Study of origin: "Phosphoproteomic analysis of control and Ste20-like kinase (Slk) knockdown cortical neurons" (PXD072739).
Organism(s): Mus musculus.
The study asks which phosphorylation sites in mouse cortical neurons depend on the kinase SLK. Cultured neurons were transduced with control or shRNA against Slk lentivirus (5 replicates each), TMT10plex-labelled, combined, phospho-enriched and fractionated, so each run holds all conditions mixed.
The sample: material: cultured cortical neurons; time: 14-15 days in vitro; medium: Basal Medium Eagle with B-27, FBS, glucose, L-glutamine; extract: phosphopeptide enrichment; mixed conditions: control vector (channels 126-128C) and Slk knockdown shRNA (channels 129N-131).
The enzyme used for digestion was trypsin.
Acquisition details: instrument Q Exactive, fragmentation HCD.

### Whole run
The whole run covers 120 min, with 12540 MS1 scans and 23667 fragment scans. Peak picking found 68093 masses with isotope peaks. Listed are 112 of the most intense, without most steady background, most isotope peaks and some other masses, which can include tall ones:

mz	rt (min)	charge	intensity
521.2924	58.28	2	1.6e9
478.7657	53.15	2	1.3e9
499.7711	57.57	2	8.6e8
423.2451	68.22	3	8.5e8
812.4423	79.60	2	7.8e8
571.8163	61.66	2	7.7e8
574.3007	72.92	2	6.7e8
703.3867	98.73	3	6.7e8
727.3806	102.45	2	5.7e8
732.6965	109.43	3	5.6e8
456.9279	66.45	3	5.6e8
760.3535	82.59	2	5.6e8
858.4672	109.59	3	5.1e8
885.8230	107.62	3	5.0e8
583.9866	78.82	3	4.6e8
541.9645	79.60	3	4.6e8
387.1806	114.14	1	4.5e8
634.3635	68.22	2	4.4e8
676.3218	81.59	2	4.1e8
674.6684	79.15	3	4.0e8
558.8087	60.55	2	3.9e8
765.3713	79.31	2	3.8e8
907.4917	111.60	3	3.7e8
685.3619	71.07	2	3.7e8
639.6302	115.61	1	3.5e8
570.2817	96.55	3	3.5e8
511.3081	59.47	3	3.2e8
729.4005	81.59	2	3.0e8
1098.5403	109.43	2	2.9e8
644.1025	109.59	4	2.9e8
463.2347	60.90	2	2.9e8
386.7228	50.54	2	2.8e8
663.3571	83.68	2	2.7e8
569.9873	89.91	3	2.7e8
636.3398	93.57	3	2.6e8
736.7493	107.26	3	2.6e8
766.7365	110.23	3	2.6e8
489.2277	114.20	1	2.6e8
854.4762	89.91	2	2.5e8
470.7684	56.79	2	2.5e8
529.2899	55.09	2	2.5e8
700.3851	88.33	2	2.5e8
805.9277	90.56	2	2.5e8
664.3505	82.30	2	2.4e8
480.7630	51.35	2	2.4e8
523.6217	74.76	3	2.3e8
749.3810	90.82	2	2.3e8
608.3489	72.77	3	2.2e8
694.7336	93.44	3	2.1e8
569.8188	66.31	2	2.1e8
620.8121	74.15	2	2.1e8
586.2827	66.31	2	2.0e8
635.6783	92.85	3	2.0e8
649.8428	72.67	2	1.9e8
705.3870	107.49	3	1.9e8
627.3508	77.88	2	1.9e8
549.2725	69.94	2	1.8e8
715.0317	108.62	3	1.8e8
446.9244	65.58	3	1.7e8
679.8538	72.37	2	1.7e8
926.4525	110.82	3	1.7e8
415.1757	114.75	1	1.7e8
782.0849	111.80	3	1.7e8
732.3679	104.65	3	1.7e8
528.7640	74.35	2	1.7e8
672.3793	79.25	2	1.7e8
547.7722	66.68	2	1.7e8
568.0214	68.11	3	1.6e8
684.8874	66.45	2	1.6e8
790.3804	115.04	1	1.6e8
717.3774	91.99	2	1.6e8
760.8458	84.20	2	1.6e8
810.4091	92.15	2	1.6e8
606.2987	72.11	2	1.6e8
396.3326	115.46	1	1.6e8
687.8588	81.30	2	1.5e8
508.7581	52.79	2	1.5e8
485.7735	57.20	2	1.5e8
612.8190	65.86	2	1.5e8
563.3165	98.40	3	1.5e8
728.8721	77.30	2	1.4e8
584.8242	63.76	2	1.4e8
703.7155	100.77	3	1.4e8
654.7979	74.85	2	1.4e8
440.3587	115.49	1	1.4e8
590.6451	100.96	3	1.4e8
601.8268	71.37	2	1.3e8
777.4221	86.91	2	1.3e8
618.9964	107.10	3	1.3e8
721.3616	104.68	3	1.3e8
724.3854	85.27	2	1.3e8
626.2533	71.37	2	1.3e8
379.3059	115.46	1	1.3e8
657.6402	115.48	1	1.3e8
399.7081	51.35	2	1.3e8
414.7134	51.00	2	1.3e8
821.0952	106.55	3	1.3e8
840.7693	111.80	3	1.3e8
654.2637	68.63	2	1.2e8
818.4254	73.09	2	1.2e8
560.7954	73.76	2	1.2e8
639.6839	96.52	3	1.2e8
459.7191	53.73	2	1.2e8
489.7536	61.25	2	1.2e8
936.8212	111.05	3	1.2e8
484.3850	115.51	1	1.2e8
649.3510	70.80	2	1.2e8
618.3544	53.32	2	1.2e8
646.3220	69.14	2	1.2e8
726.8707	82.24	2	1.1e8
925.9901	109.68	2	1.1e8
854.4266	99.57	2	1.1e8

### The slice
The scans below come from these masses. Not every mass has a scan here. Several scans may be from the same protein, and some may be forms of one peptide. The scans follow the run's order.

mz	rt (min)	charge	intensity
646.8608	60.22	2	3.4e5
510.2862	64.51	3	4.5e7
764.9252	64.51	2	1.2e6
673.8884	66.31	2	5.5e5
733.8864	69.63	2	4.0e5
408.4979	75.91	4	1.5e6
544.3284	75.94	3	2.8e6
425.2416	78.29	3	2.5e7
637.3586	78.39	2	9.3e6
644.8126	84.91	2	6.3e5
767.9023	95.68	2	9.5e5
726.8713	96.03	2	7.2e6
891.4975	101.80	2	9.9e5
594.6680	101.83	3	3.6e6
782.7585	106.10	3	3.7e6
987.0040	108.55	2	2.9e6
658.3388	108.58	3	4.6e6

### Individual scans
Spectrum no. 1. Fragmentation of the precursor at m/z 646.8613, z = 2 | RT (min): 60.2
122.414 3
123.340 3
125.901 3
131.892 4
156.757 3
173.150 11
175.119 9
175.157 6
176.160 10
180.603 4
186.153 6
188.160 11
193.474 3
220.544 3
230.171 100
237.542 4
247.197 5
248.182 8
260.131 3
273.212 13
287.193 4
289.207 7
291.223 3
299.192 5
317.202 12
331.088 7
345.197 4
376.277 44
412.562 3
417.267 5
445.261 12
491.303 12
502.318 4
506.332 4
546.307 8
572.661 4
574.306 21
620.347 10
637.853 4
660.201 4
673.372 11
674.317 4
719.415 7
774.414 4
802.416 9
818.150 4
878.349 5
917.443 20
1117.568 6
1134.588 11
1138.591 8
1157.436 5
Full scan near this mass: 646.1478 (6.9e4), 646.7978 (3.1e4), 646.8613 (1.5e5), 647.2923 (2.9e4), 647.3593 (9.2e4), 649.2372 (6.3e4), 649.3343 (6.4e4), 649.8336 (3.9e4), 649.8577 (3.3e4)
Peak assignments:
- intact tag, 230.171
- y1, 376.277
- b3, 574.306
- b6, 917.443
- b1, 317.202
- y2, 491.303
- b2, 445.261
- b4, 673.372
- y3, 620.347
- b5, 802.416
- a3, 546.307
- y4, 719.415
- a1, 289.207
- a2, 417.267
- parent-H2O++, 637.853
Potential peptides:
1. (tmt)-SQEVEDK(tmt), 0.99

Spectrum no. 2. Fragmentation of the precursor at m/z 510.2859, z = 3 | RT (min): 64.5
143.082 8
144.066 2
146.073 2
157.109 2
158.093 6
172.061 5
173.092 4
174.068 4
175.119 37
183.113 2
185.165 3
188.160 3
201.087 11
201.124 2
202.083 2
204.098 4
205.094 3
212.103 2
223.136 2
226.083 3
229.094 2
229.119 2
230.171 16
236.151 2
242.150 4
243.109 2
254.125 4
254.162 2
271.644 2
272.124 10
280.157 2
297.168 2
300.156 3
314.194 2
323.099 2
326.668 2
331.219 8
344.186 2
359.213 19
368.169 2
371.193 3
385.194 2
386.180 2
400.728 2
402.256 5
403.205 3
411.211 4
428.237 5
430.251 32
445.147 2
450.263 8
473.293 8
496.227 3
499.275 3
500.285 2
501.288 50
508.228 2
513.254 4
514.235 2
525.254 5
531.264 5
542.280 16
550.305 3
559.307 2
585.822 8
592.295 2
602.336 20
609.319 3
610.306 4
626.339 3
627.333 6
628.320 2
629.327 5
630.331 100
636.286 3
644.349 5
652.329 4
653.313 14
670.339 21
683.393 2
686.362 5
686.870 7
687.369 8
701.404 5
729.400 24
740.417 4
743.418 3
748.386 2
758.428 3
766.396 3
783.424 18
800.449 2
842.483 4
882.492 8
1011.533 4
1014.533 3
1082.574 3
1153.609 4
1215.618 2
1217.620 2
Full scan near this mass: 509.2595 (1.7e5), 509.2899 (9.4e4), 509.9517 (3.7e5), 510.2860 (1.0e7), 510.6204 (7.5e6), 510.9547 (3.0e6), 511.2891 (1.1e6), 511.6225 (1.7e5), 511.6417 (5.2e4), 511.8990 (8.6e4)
Peak assignments:
- b4, 630.331
- b3, 501.288
- y1, 175.119
- b2, 430.251
- b5, 729.400
- y5-NH3, 670.339
- a4, 602.336
- b1, 359.213
- y6-NH3, 783.424
- intact tag, 230.171
- y4-NH3, 542.280
- int. AE, 201.087
- int. AAE, 272.124
- y2, 331.219
- int. AA, 143.082
- a3, 473.293
- y5, 687.369
- y7-NH3, 882.492
- y7++, 450.263
- y10++, 585.822
- y1-NH3, 158.093
- y3-NH3, 428.237
- a2, 402.256
- a5, 701.404
- b6, 842.483
- int. QNNR, 513.254
- y8-NH3, 1011.533
- y10-NH3, 1153.609
- int. LQ, 242.150
- int. AE-CO, 173.092
- y9-NH3, 1082.574
- y9++, 550.305
- int. AAEV, 371.193
- int. AEV, 300.156
- y1-H2O, 157.109
- y6++, 400.728
- int. EV-CO, 201.124
- y2-NH3, 314.194
- y4, 559.307
- int. NNR, 385.194
- y6, 800.449
- y5++, 344.186
- y4++, 280.157
- y3++, 223.136
- int. EV, 229.119
- int. NN, 229.094
- int. QN, 243.109
- y4-NH3++, 271.644
Potential peptides:
1. (tmt)-EAAEVLQNNRR, 0.99

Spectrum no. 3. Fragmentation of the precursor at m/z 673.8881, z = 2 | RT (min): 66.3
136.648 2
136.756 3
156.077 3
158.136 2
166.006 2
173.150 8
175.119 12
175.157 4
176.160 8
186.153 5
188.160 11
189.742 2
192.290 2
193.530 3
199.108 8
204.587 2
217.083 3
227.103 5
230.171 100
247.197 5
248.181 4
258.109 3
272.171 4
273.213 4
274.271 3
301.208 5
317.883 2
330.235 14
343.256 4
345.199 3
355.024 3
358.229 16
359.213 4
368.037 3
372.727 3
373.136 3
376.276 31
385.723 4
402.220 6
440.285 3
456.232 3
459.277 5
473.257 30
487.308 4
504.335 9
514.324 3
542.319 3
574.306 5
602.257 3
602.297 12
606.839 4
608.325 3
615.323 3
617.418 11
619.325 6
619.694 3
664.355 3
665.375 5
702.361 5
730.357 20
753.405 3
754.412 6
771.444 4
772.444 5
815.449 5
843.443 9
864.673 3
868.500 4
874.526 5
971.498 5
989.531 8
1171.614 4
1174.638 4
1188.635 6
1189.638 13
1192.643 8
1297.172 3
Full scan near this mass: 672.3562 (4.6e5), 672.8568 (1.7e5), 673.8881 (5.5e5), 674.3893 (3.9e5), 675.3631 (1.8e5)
Peak assignments:
- intact tag, 230.171
- y1, 376.276
- b2, 473.257
- b4, 730.357
- b1, 358.229
- a1, 330.235
- b3, 602.297
- y3, 617.418
- b5, 843.443
- y2, 504.335
- a4, 702.361
- parent-NH3++, 665.375
- a5, 815.449
- y5, 874.526
- a3, 574.306
- b6, 971.498
- y2-NH3, 487.308
- b2-NH3, 456.232
- int. DEQ, 373.136
Potential peptides:
1. (tmt)-QDEQLQK(tmt), 0.90

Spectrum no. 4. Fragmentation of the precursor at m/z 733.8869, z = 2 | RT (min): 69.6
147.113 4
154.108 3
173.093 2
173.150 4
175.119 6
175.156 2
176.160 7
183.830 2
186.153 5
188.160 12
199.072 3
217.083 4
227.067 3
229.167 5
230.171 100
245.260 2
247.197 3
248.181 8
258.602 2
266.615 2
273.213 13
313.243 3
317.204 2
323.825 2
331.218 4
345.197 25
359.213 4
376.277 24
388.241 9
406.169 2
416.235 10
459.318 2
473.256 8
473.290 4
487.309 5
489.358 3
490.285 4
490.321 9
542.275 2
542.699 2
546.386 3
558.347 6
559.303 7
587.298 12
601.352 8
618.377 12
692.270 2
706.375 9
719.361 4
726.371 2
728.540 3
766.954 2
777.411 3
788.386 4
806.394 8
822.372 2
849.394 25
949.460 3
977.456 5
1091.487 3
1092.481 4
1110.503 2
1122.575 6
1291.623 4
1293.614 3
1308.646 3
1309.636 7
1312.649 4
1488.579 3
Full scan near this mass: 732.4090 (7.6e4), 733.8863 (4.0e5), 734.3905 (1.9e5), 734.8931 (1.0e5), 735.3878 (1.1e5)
Peak assignments:
- intact tag, 230.171
- b1, 345.197
- b6, 849.394
- y1, 376.277
- y3, 618.377
- b4, 587.298
- b2, 416.235
- a2, 388.241
- y2, 490.321
- b3, 473.256
- y3-NH3, 601.352
- a4, 559.303
- y8, 1122.575
- b7, 977.456
- y2-NH3, 473.290
- b8, 1091.487
- a7, 949.460
- a1, 317.204
Potential peptides:
1. (tmt)-DAGNFDQNK(tmt), 0.99

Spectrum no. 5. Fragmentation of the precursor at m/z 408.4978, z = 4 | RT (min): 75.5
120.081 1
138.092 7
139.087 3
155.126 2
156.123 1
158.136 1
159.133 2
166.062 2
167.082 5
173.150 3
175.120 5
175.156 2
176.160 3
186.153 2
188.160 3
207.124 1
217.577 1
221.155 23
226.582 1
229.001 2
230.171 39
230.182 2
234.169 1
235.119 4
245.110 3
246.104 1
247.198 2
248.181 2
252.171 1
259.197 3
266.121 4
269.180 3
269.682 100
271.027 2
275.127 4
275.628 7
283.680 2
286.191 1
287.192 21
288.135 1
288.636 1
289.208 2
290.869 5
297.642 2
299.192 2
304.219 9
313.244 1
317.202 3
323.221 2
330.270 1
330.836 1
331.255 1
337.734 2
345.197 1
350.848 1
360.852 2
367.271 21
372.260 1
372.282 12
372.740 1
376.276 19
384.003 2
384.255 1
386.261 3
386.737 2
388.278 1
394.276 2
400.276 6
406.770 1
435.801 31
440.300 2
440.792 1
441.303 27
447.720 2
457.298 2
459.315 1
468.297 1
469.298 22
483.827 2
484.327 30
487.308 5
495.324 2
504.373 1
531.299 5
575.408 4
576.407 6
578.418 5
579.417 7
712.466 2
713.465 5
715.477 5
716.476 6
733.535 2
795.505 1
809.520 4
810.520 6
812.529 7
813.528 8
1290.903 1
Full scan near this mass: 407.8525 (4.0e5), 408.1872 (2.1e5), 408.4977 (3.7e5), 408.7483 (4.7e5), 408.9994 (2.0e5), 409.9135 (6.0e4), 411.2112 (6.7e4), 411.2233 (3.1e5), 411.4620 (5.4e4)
Peak assignments:
- intact tag, 230.171
- y3++, 435.801
- y4++, 484.327
- b3-H3PO4, 469.298
- b1, 287.192
- y2++, 367.271
- y1, 376.276
- a2, 372.282
- b2, 400.276
- y3+++, 290.869
- a1, 259.197
- parent-H3PO4++++, 384.003
- y4+++, 323.221
- y2, 733.535
- parent-H3PO4++++ 13C, 384.255
Potential peptides:
1. (tmt)-GLS(ph)PPHK(tmt)K(tmt), 0.99

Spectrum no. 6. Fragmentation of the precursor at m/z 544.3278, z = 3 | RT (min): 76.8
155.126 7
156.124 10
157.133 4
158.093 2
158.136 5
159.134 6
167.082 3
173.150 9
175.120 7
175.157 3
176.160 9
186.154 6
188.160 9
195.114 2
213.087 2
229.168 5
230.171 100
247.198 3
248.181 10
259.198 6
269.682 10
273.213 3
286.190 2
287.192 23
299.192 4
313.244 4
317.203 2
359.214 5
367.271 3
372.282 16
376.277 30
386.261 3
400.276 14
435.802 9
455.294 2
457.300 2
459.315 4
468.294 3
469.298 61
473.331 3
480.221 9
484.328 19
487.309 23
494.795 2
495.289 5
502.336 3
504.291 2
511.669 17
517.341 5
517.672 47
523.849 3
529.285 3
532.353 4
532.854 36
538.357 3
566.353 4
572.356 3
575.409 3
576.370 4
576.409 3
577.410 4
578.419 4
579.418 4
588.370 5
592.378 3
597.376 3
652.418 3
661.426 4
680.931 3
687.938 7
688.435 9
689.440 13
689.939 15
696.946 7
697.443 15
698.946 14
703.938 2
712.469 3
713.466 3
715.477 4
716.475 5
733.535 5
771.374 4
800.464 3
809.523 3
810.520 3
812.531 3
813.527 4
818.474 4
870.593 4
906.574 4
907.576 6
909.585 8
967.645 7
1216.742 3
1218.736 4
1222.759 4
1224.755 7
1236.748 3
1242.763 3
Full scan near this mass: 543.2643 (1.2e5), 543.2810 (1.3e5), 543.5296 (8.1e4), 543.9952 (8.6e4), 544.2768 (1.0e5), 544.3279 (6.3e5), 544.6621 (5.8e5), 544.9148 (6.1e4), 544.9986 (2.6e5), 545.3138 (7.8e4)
Same neutral mass as scan 5, in a different charge state. Recurring here: scan 5's b1, b2, y1, y2, y2++, y3++ and y4++.
Peak assignments:
- intact tag, 230.171
- b3-H3PO4, 469.298
- y5++, 532.854
- y1, 376.277
- b1, 287.192
- y4++, 484.328
- parent-H3PO4+++, 511.669
- a2, 372.282
- b2, 400.276
- y3++, 435.802
- y4, 967.645
- a1, 259.198
- y2, 733.535
- b4-H3PO4, 566.353
- y3, 870.593
- b6-H3PO4, 800.464
- y2++, 367.271
- int. PHK(tmt), 592.378
Potential peptides:
1. (tmt)-GLS(ph)PPHK(tmt)K(tmt), 0.99

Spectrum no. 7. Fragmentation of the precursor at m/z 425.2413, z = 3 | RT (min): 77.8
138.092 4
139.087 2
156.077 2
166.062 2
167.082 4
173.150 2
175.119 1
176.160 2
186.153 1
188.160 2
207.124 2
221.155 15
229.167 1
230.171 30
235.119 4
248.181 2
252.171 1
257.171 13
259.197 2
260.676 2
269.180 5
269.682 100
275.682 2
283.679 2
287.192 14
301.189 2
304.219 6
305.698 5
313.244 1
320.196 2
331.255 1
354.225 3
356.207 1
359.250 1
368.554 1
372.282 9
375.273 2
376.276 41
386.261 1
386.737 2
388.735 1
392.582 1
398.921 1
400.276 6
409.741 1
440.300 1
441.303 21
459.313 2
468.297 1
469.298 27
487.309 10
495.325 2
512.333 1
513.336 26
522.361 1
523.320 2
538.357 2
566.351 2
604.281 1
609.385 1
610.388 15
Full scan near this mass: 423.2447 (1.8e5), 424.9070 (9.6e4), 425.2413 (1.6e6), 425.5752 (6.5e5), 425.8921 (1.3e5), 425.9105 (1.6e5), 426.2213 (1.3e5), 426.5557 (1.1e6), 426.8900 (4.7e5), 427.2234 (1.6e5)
Relative to scan 6, the neutral mass is about 357.26 Da lighter. Recurring here: that scan's b1, b2 and y1. Moved by the same mass, divided by the ion's charge: scan 6's y3 to 513.336 (y2 here), y3++ to 257.171 (y2++ here), y4 to 610.388 (y3 here), y4++ to 305.698 (y3++ here), y5++ to 354.225 (y4++ here).
Peak assignments:
- y1, 376.276
- intact tag, 230.171
- b3-H3PO4, 469.298
- y2, 513.336
- y3, 610.388
- b1, 287.192
- y2++, 257.171
- a2, 372.282
- b2, 400.276
- y3++, 305.698
- y4++, 354.225
- b4-H3PO4, 566.351
- a1, 259.197
- y2-H2O, 495.325
- parent-H3PO4+++, 392.582
- y5-H3PO4++, 388.735
- y1-NH3, 359.250
Potential peptides:
1. (tmt)-GLS(ph)PPHK(tmt), 0.99

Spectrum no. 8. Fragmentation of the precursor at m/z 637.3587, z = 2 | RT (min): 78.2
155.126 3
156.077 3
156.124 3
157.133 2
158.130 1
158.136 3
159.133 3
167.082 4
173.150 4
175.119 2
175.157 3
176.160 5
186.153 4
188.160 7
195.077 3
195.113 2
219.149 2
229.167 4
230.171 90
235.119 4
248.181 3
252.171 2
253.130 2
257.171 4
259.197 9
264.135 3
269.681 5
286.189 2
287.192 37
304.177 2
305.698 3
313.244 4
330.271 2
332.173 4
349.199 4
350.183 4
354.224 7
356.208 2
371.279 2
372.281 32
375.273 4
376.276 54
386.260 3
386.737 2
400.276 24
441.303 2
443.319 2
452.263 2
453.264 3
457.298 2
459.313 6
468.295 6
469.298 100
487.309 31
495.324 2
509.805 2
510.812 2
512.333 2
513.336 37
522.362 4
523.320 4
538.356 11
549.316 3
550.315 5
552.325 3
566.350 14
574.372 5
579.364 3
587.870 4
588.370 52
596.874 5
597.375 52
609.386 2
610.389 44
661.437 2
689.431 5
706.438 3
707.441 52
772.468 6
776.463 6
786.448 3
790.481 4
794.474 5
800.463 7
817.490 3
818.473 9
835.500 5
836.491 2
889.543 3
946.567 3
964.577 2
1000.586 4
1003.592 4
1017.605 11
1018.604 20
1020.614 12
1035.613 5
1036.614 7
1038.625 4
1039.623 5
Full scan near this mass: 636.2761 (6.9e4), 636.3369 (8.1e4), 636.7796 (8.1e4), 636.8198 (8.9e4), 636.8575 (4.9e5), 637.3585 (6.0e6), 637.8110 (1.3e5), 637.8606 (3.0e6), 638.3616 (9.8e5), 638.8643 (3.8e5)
The same neutral mass as scan 7, at another charge and at about the same time. Recurring here: scan 7's b1, b2, y1, y2, y3 and y4++.
Peak assignments:
- b3-H3PO4, 469.298
- intact tag, 230.171
- y1, 376.276
- parent-H3PO4++, 588.370
- y4, 707.441
- y3, 610.389
- b1, 287.192
- y2, 513.336
- a2, 372.281
- b2, 400.276
- b4-H3PO4, 566.350
- a1, 259.197
- b6-H3PO4, 800.463
- y4++, 354.224
- y5-H3PO4, 776.463
- y4-H2O, 689.431
- int. PPH, 332.173
- int. PH, 235.119
- y6-H3PO4, 889.543
- y2-H2O, 495.324
- int. PP, 195.113
Potential peptides:
1. (tmt)-GLS(ph)PPHK(tmt), 0.99

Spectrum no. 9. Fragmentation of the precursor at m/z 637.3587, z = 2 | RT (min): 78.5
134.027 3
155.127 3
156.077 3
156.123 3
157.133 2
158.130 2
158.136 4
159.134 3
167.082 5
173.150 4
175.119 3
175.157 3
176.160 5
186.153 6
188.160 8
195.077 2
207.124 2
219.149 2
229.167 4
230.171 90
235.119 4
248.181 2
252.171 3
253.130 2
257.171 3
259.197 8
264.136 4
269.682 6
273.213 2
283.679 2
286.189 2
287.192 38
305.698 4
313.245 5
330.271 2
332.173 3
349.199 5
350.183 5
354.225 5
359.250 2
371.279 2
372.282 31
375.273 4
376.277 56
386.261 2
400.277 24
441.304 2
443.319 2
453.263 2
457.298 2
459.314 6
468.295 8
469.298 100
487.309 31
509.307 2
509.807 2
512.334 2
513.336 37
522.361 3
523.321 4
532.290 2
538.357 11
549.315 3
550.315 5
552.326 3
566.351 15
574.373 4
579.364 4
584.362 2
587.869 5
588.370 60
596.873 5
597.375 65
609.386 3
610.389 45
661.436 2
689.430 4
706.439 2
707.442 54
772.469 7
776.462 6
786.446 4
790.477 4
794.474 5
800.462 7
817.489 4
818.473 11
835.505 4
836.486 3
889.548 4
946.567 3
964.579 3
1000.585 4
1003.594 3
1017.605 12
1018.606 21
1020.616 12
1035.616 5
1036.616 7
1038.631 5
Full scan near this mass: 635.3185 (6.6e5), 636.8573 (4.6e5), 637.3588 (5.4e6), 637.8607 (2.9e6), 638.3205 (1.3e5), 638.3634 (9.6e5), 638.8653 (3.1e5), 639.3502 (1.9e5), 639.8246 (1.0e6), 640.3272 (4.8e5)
Same precursor as scan 8 and at about the same time. The peaks in common include that scan's b1, b2, y1, y2, y3, y4 and y4++.
Peak assignments:
- b3-H3PO4, 469.298
- intact tag, 230.171
- parent-H3PO4++, 588.370
- y1, 376.277
- y4, 707.442
- y3, 610.389
- b1, 287.192
- y2, 513.336
- a2, 372.282
- b2, 400.277
- b4-H3PO4, 566.351
- a1, 259.197
- b6-H3PO4, 800.462
- y5-H3PO4, 776.462
- y4++, 354.225
- y4-H2O, 689.430
- y6-H3PO4, 889.548
- int. PH, 235.119
- int. PPH, 332.173
- y1-NH3, 359.250
- int. PH-CO, 207.124
Potential peptides:
1. (tmt)-GLS(ph)PPHK(tmt), 0.99

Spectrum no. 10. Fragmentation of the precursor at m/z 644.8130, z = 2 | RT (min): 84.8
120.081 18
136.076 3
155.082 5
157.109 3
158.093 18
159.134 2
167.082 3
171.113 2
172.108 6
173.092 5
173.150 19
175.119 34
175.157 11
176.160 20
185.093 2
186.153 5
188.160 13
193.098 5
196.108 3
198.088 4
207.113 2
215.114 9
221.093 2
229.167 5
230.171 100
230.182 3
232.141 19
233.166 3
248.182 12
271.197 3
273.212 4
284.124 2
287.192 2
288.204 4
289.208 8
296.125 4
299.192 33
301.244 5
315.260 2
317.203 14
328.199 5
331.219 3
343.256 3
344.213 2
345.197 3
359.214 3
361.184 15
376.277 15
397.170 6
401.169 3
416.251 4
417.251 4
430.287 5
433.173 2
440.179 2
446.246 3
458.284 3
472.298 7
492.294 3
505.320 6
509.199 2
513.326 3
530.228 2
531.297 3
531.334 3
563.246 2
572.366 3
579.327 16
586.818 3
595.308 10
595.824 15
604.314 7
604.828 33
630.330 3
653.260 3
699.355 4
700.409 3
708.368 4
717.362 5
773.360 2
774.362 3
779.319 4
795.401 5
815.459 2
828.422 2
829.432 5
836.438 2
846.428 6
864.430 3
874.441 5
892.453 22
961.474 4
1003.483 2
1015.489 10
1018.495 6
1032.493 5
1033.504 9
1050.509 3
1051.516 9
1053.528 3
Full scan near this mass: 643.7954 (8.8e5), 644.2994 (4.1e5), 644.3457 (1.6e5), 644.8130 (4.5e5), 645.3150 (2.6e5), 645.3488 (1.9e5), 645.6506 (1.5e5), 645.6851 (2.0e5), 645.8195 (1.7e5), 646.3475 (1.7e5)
Peak assignments:
- intact tag, 230.171
- y1, 175.119
- y8, 892.453
- y2, 232.141
- y1-NH3, 158.093
- F immonium, 120.081
- y5, 579.327
- parent-H3PO4++, 595.824
- y2-NH3, 215.114
- b1, 397.170
- b6-H3PO4, 846.428
- y8-H2O, 874.441
- y7, 795.401
- y3-NH3, 328.199
- b5-H3PO4, 699.355
- y6, 708.368
- b5-H2O, 779.319
- y4, 492.294
- int. PSES, 401.169
- y1-H2O, 157.109
- b3-H2O, 563.246
Potential peptides:
1. (tmt)-S(ph)PSESFIGR, 0.99

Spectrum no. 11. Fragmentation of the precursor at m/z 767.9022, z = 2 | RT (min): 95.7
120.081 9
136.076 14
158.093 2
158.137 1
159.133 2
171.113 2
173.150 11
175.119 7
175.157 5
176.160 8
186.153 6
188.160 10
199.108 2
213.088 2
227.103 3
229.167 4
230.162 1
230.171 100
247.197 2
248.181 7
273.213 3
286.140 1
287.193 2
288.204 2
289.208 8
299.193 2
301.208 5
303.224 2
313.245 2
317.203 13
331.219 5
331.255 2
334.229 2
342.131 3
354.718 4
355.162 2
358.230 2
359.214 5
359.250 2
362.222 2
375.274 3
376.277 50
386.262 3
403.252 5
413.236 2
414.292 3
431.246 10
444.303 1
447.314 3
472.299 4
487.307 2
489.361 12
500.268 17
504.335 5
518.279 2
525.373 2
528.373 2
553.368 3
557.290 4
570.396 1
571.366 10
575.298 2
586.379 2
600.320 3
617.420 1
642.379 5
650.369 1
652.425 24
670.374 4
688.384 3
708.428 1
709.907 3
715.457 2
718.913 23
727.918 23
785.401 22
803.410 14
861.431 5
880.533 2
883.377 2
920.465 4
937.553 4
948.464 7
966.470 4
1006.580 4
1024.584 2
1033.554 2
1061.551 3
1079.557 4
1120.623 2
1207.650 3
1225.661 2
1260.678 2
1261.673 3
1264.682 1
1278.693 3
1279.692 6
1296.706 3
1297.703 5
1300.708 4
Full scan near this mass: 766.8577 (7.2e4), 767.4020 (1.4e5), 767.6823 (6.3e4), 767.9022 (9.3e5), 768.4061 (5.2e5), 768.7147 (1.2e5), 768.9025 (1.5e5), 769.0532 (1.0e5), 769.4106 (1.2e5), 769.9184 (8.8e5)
Peak assignments:
- intact tag, 230.171
- y1, 376.277
- y3, 652.425
- parent-H3PO4++, 718.913
- b6-H3PO4, 785.401
- b3-H3PO4, 500.268
- Y immonium, 136.076
- b1, 317.203
- y2, 489.361
- b2, 431.246
- a1, 289.208
- b7-H3PO4, 948.464
- a2, 403.252
- y6, 937.553
- b4-H3PO4, 557.290
- y7-H3PO4, 1006.580
- b5-H3PO4, 670.374
- b8-H3PO4, 1061.551
- y8-H3PO4, 1120.623
- y1-NH3, 359.250
- b2-H2O, 413.236
- b6, 883.377
- y5, 880.533
- int. GLD, 286.140
Potential peptides:
1. (tmt)-SNS(ph)GLDYIK(tmt), 0.99

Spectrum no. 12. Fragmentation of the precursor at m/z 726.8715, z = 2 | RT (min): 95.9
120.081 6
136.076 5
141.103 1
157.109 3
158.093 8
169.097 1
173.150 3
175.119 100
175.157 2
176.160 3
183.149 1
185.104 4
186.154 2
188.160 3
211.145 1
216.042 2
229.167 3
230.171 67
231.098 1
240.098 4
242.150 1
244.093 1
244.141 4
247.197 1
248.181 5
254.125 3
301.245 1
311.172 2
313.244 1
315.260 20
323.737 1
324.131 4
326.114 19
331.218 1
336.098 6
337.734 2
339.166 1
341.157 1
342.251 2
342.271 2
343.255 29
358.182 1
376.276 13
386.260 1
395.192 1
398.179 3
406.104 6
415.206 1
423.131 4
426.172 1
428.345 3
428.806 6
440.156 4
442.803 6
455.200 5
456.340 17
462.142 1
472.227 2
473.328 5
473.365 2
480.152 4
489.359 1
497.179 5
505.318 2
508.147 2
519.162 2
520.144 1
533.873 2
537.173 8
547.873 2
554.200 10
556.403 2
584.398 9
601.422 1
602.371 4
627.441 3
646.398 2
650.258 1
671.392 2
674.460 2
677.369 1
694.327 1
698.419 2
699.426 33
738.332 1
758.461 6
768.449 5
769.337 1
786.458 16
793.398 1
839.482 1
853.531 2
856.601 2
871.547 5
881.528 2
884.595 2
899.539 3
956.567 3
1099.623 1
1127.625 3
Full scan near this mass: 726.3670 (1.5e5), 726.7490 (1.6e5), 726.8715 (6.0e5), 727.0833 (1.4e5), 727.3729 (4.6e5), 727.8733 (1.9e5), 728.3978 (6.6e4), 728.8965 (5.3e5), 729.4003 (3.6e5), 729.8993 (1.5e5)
Peak assignments:
- y1, 175.119
- intact tag, 230.171
- b4, 699.426
- b1, 343.255
- a1, 315.260
- y2, 326.114
- b2, 456.340
- b5, 786.458
- y5, 554.200
- b3, 584.398
- y5-NH3, 537.173
- y1-NH3, 158.093
- a5, 758.461
- b5-H2O, 768.449
- a6, 871.547
- y4, 497.179
- y4-NH3, 480.152
- y3, 440.156
- y3-NH3, 423.131
- b6, 899.539
- y1-H2O, 157.109
- b7, 956.567
- a2, 428.345
- b9, 1127.625
- a3, 556.403
- b6-H2O, 881.528
- int. LQ, 242.150
- int. QD, 244.093
- y6-NH3, 650.258
- y8-H2O++, 426.172
Potential peptides:
1. (tmt)-ILQDSLGGNC(triox)R, 0.90

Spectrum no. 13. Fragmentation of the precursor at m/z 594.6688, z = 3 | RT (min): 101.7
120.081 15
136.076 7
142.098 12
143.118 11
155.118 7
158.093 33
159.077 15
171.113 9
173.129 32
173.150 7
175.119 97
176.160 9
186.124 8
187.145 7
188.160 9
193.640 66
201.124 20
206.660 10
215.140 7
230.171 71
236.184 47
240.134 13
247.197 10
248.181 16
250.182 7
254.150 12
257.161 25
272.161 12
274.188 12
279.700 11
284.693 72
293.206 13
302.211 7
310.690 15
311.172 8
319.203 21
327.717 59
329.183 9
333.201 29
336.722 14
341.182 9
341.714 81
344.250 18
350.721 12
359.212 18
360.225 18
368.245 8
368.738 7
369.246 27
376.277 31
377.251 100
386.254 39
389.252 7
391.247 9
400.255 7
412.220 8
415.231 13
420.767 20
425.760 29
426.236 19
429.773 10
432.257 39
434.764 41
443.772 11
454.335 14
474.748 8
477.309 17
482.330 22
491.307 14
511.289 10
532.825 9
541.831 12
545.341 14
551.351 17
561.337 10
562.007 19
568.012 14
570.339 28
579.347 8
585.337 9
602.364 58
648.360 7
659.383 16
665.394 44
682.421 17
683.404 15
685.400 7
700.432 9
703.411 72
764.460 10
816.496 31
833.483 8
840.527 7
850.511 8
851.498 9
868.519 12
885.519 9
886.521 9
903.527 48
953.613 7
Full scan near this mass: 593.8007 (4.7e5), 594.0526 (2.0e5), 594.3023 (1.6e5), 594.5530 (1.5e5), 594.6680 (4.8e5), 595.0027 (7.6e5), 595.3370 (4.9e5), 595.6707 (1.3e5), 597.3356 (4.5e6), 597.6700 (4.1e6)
Peak assignments:
- y1, 175.119
- b4-H3PO4++, 341.714
- y7, 703.411
- b3-H3PO4++, 284.693
- intact tag, 230.171
- b1++, 193.640
- y6, 602.364
- y9, 903.527
- b6-H3PO4++, 434.764
- y4, 432.257
- y1-NH3, 158.093
- int. SL-CO, 173.129
- y8, 816.496
- b9-H3PO4++, 570.339
- y2-NH3, 257.161
- b2-NH3, 482.330
- int. SL, 201.124
- parent-H3PO4+++, 562.007
- b4-H3PO4, 682.421
- int. TG, 159.077
- b7-H3PO4++, 491.307
- y5, 545.341
- y4-NH3, 415.231
- b6-H3PO4, 868.519
- int. LTG, 272.161
- b8-H3PO4++, 541.831
- y2, 274.188
- int. LTG-H2O, 254.150
- int. GL-CO, 143.118
- y9-H2O 13C, 886.521
- b5-H3PO4++, 391.247
- y9-H2O, 885.519
- int. TGLG, 329.183
- y6-NH3, 585.337
- int. GL, 171.113
- b6-H2O++, 474.748
- int. LT-CO, 187.145
- b2++, 250.182
- int. LT, 215.140
- y7-H2O, 685.400
Potential peptides:
1. (tmt)-RLS(ph)NVSLTGLGTVR, 0.95

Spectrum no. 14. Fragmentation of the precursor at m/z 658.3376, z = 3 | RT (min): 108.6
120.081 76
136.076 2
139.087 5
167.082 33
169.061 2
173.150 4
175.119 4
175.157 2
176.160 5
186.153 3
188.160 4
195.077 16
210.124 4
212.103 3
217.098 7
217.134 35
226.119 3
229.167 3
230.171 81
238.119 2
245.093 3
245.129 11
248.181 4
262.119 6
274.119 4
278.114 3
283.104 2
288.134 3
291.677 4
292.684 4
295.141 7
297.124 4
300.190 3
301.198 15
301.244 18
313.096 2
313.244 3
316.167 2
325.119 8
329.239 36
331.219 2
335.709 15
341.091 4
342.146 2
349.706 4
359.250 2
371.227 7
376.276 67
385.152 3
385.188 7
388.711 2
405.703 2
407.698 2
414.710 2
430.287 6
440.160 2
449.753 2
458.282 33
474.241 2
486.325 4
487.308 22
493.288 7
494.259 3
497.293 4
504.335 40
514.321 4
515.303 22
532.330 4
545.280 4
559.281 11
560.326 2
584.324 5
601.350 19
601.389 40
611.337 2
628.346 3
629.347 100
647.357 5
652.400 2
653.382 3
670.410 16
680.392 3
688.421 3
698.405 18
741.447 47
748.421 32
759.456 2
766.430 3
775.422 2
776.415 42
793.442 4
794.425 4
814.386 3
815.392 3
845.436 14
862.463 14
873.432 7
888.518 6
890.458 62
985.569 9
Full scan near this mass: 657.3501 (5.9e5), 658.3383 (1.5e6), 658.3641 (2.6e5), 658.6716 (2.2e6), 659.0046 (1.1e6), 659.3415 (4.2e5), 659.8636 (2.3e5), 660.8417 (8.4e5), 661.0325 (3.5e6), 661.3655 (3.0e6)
Peak assignments:
- b4, 629.347
- intact tag, 230.171
- F immonium, 120.081
- y1, 376.276
- b6, 890.458
- y5-H3PO4, 741.447
- b5, 776.415
- y3, 601.389
- y2, 504.335
- b1, 329.239
- int. PF-CO, 217.134
- b2, 458.282
- a5, 748.421
- a3, 487.308
- b3, 515.303
- a4, 601.350
- a1, 301.244
- y4-H3PO4, 670.410
- y4-H3PO4++, 335.709
- y3++, 301.198
- a6, 862.463
- int. PF, 245.129
- y7-H3PO4, 985.569
- y7-H3PO4++, 493.288
- y5-H3PO4++, 371.227
- b6-NH3, 873.432
- int. NF, 262.119
- a2, 430.287
- y6-H3PO4, 888.518
- b3-H2O, 497.293
- y3-NH3++, 292.684
- y2-H2O, 486.325
- int. NP, 212.103
- int. PQ, 226.119
- y1-NH3, 359.250
- b4-H2O, 611.337
- int. PFA, 316.167
Potential peptides:
1. (tmt)-VEGNFNPFAS(ph)PQK(tmt), 0.99

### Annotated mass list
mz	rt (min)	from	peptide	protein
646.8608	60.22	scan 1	(tmt)-SQEVEDK(tmt)	Kif5b (or a close relative)
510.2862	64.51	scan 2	(tmt)-EAAEVLQNNRR	Ube2m
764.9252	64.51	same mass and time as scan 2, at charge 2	(tmt)-EAAEVLQNNRR	Ube2m
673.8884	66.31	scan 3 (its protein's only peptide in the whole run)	(tmt)-QDEQLQK(tmt)	Clta (rests on one peptide)
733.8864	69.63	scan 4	(tmt)-DAGNFDQNK(tmt)	Ddx46
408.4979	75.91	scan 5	(tmt)-GLS(ph)PPHK(tmt)K(tmt)	Usp33 (or a close relative)
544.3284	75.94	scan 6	(tmt)-GLS(ph)PPHK(tmt)K(tmt)	Usp33 (or a close relative)
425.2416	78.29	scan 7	(tmt)-GLS(ph)PPHK(tmt)	Usp33 (or a close relative)
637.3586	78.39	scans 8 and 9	(tmt)-GLS(ph)PPHK(tmt)	Usp33 (or a close relative)
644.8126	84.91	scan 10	(tmt)-S(ph)PSESFIGR	Prkd1
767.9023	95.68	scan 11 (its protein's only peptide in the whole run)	(tmt)-SNS(ph)GLDYIK(tmt)	Hrh1 (rests on one peptide)
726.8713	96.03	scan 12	(tmt)-ILQDSLGGNC(triox)R	Kif5b (or a close relative)
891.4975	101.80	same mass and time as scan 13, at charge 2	(tmt)-RLS(ph)NVSLTGLGTVR	Prkd1
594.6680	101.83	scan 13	(tmt)-RLS(ph)NVSLTGLGTVR	Prkd1
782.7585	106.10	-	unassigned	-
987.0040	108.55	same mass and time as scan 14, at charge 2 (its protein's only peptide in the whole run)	(tmt)-VEGNFNPFAS(ph)PQK(tmt)	Ilrun (rests on one peptide)
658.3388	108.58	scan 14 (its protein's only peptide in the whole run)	(tmt)-VEGNFNPFAS(ph)PQK(tmt)	Ilrun (rests on one peptide)

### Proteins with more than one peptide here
- Scans 1 and 12: 2 peptides of Kinesin-1 heavy chain (Kif5b, Q61768). These scans cover residues 285-295 and 506-512 of its 963 residues. Each could also come from a close relative.
- Scans 5, 6, 7, 8 and 9: 2 peptides of Ubiquitin carboxyl-terminal hydrolase 33 (Usp33, Q8R5K2). These scans cover residues 417-424 of its 909 residues. Each could also come from a close relative.
- Scans 10 and 13: 2 peptides of Serine/threonine-protein kinase D1 (Prkd1, Q62101). These scans cover residues 201-214 and 241-249 of its 918 residues.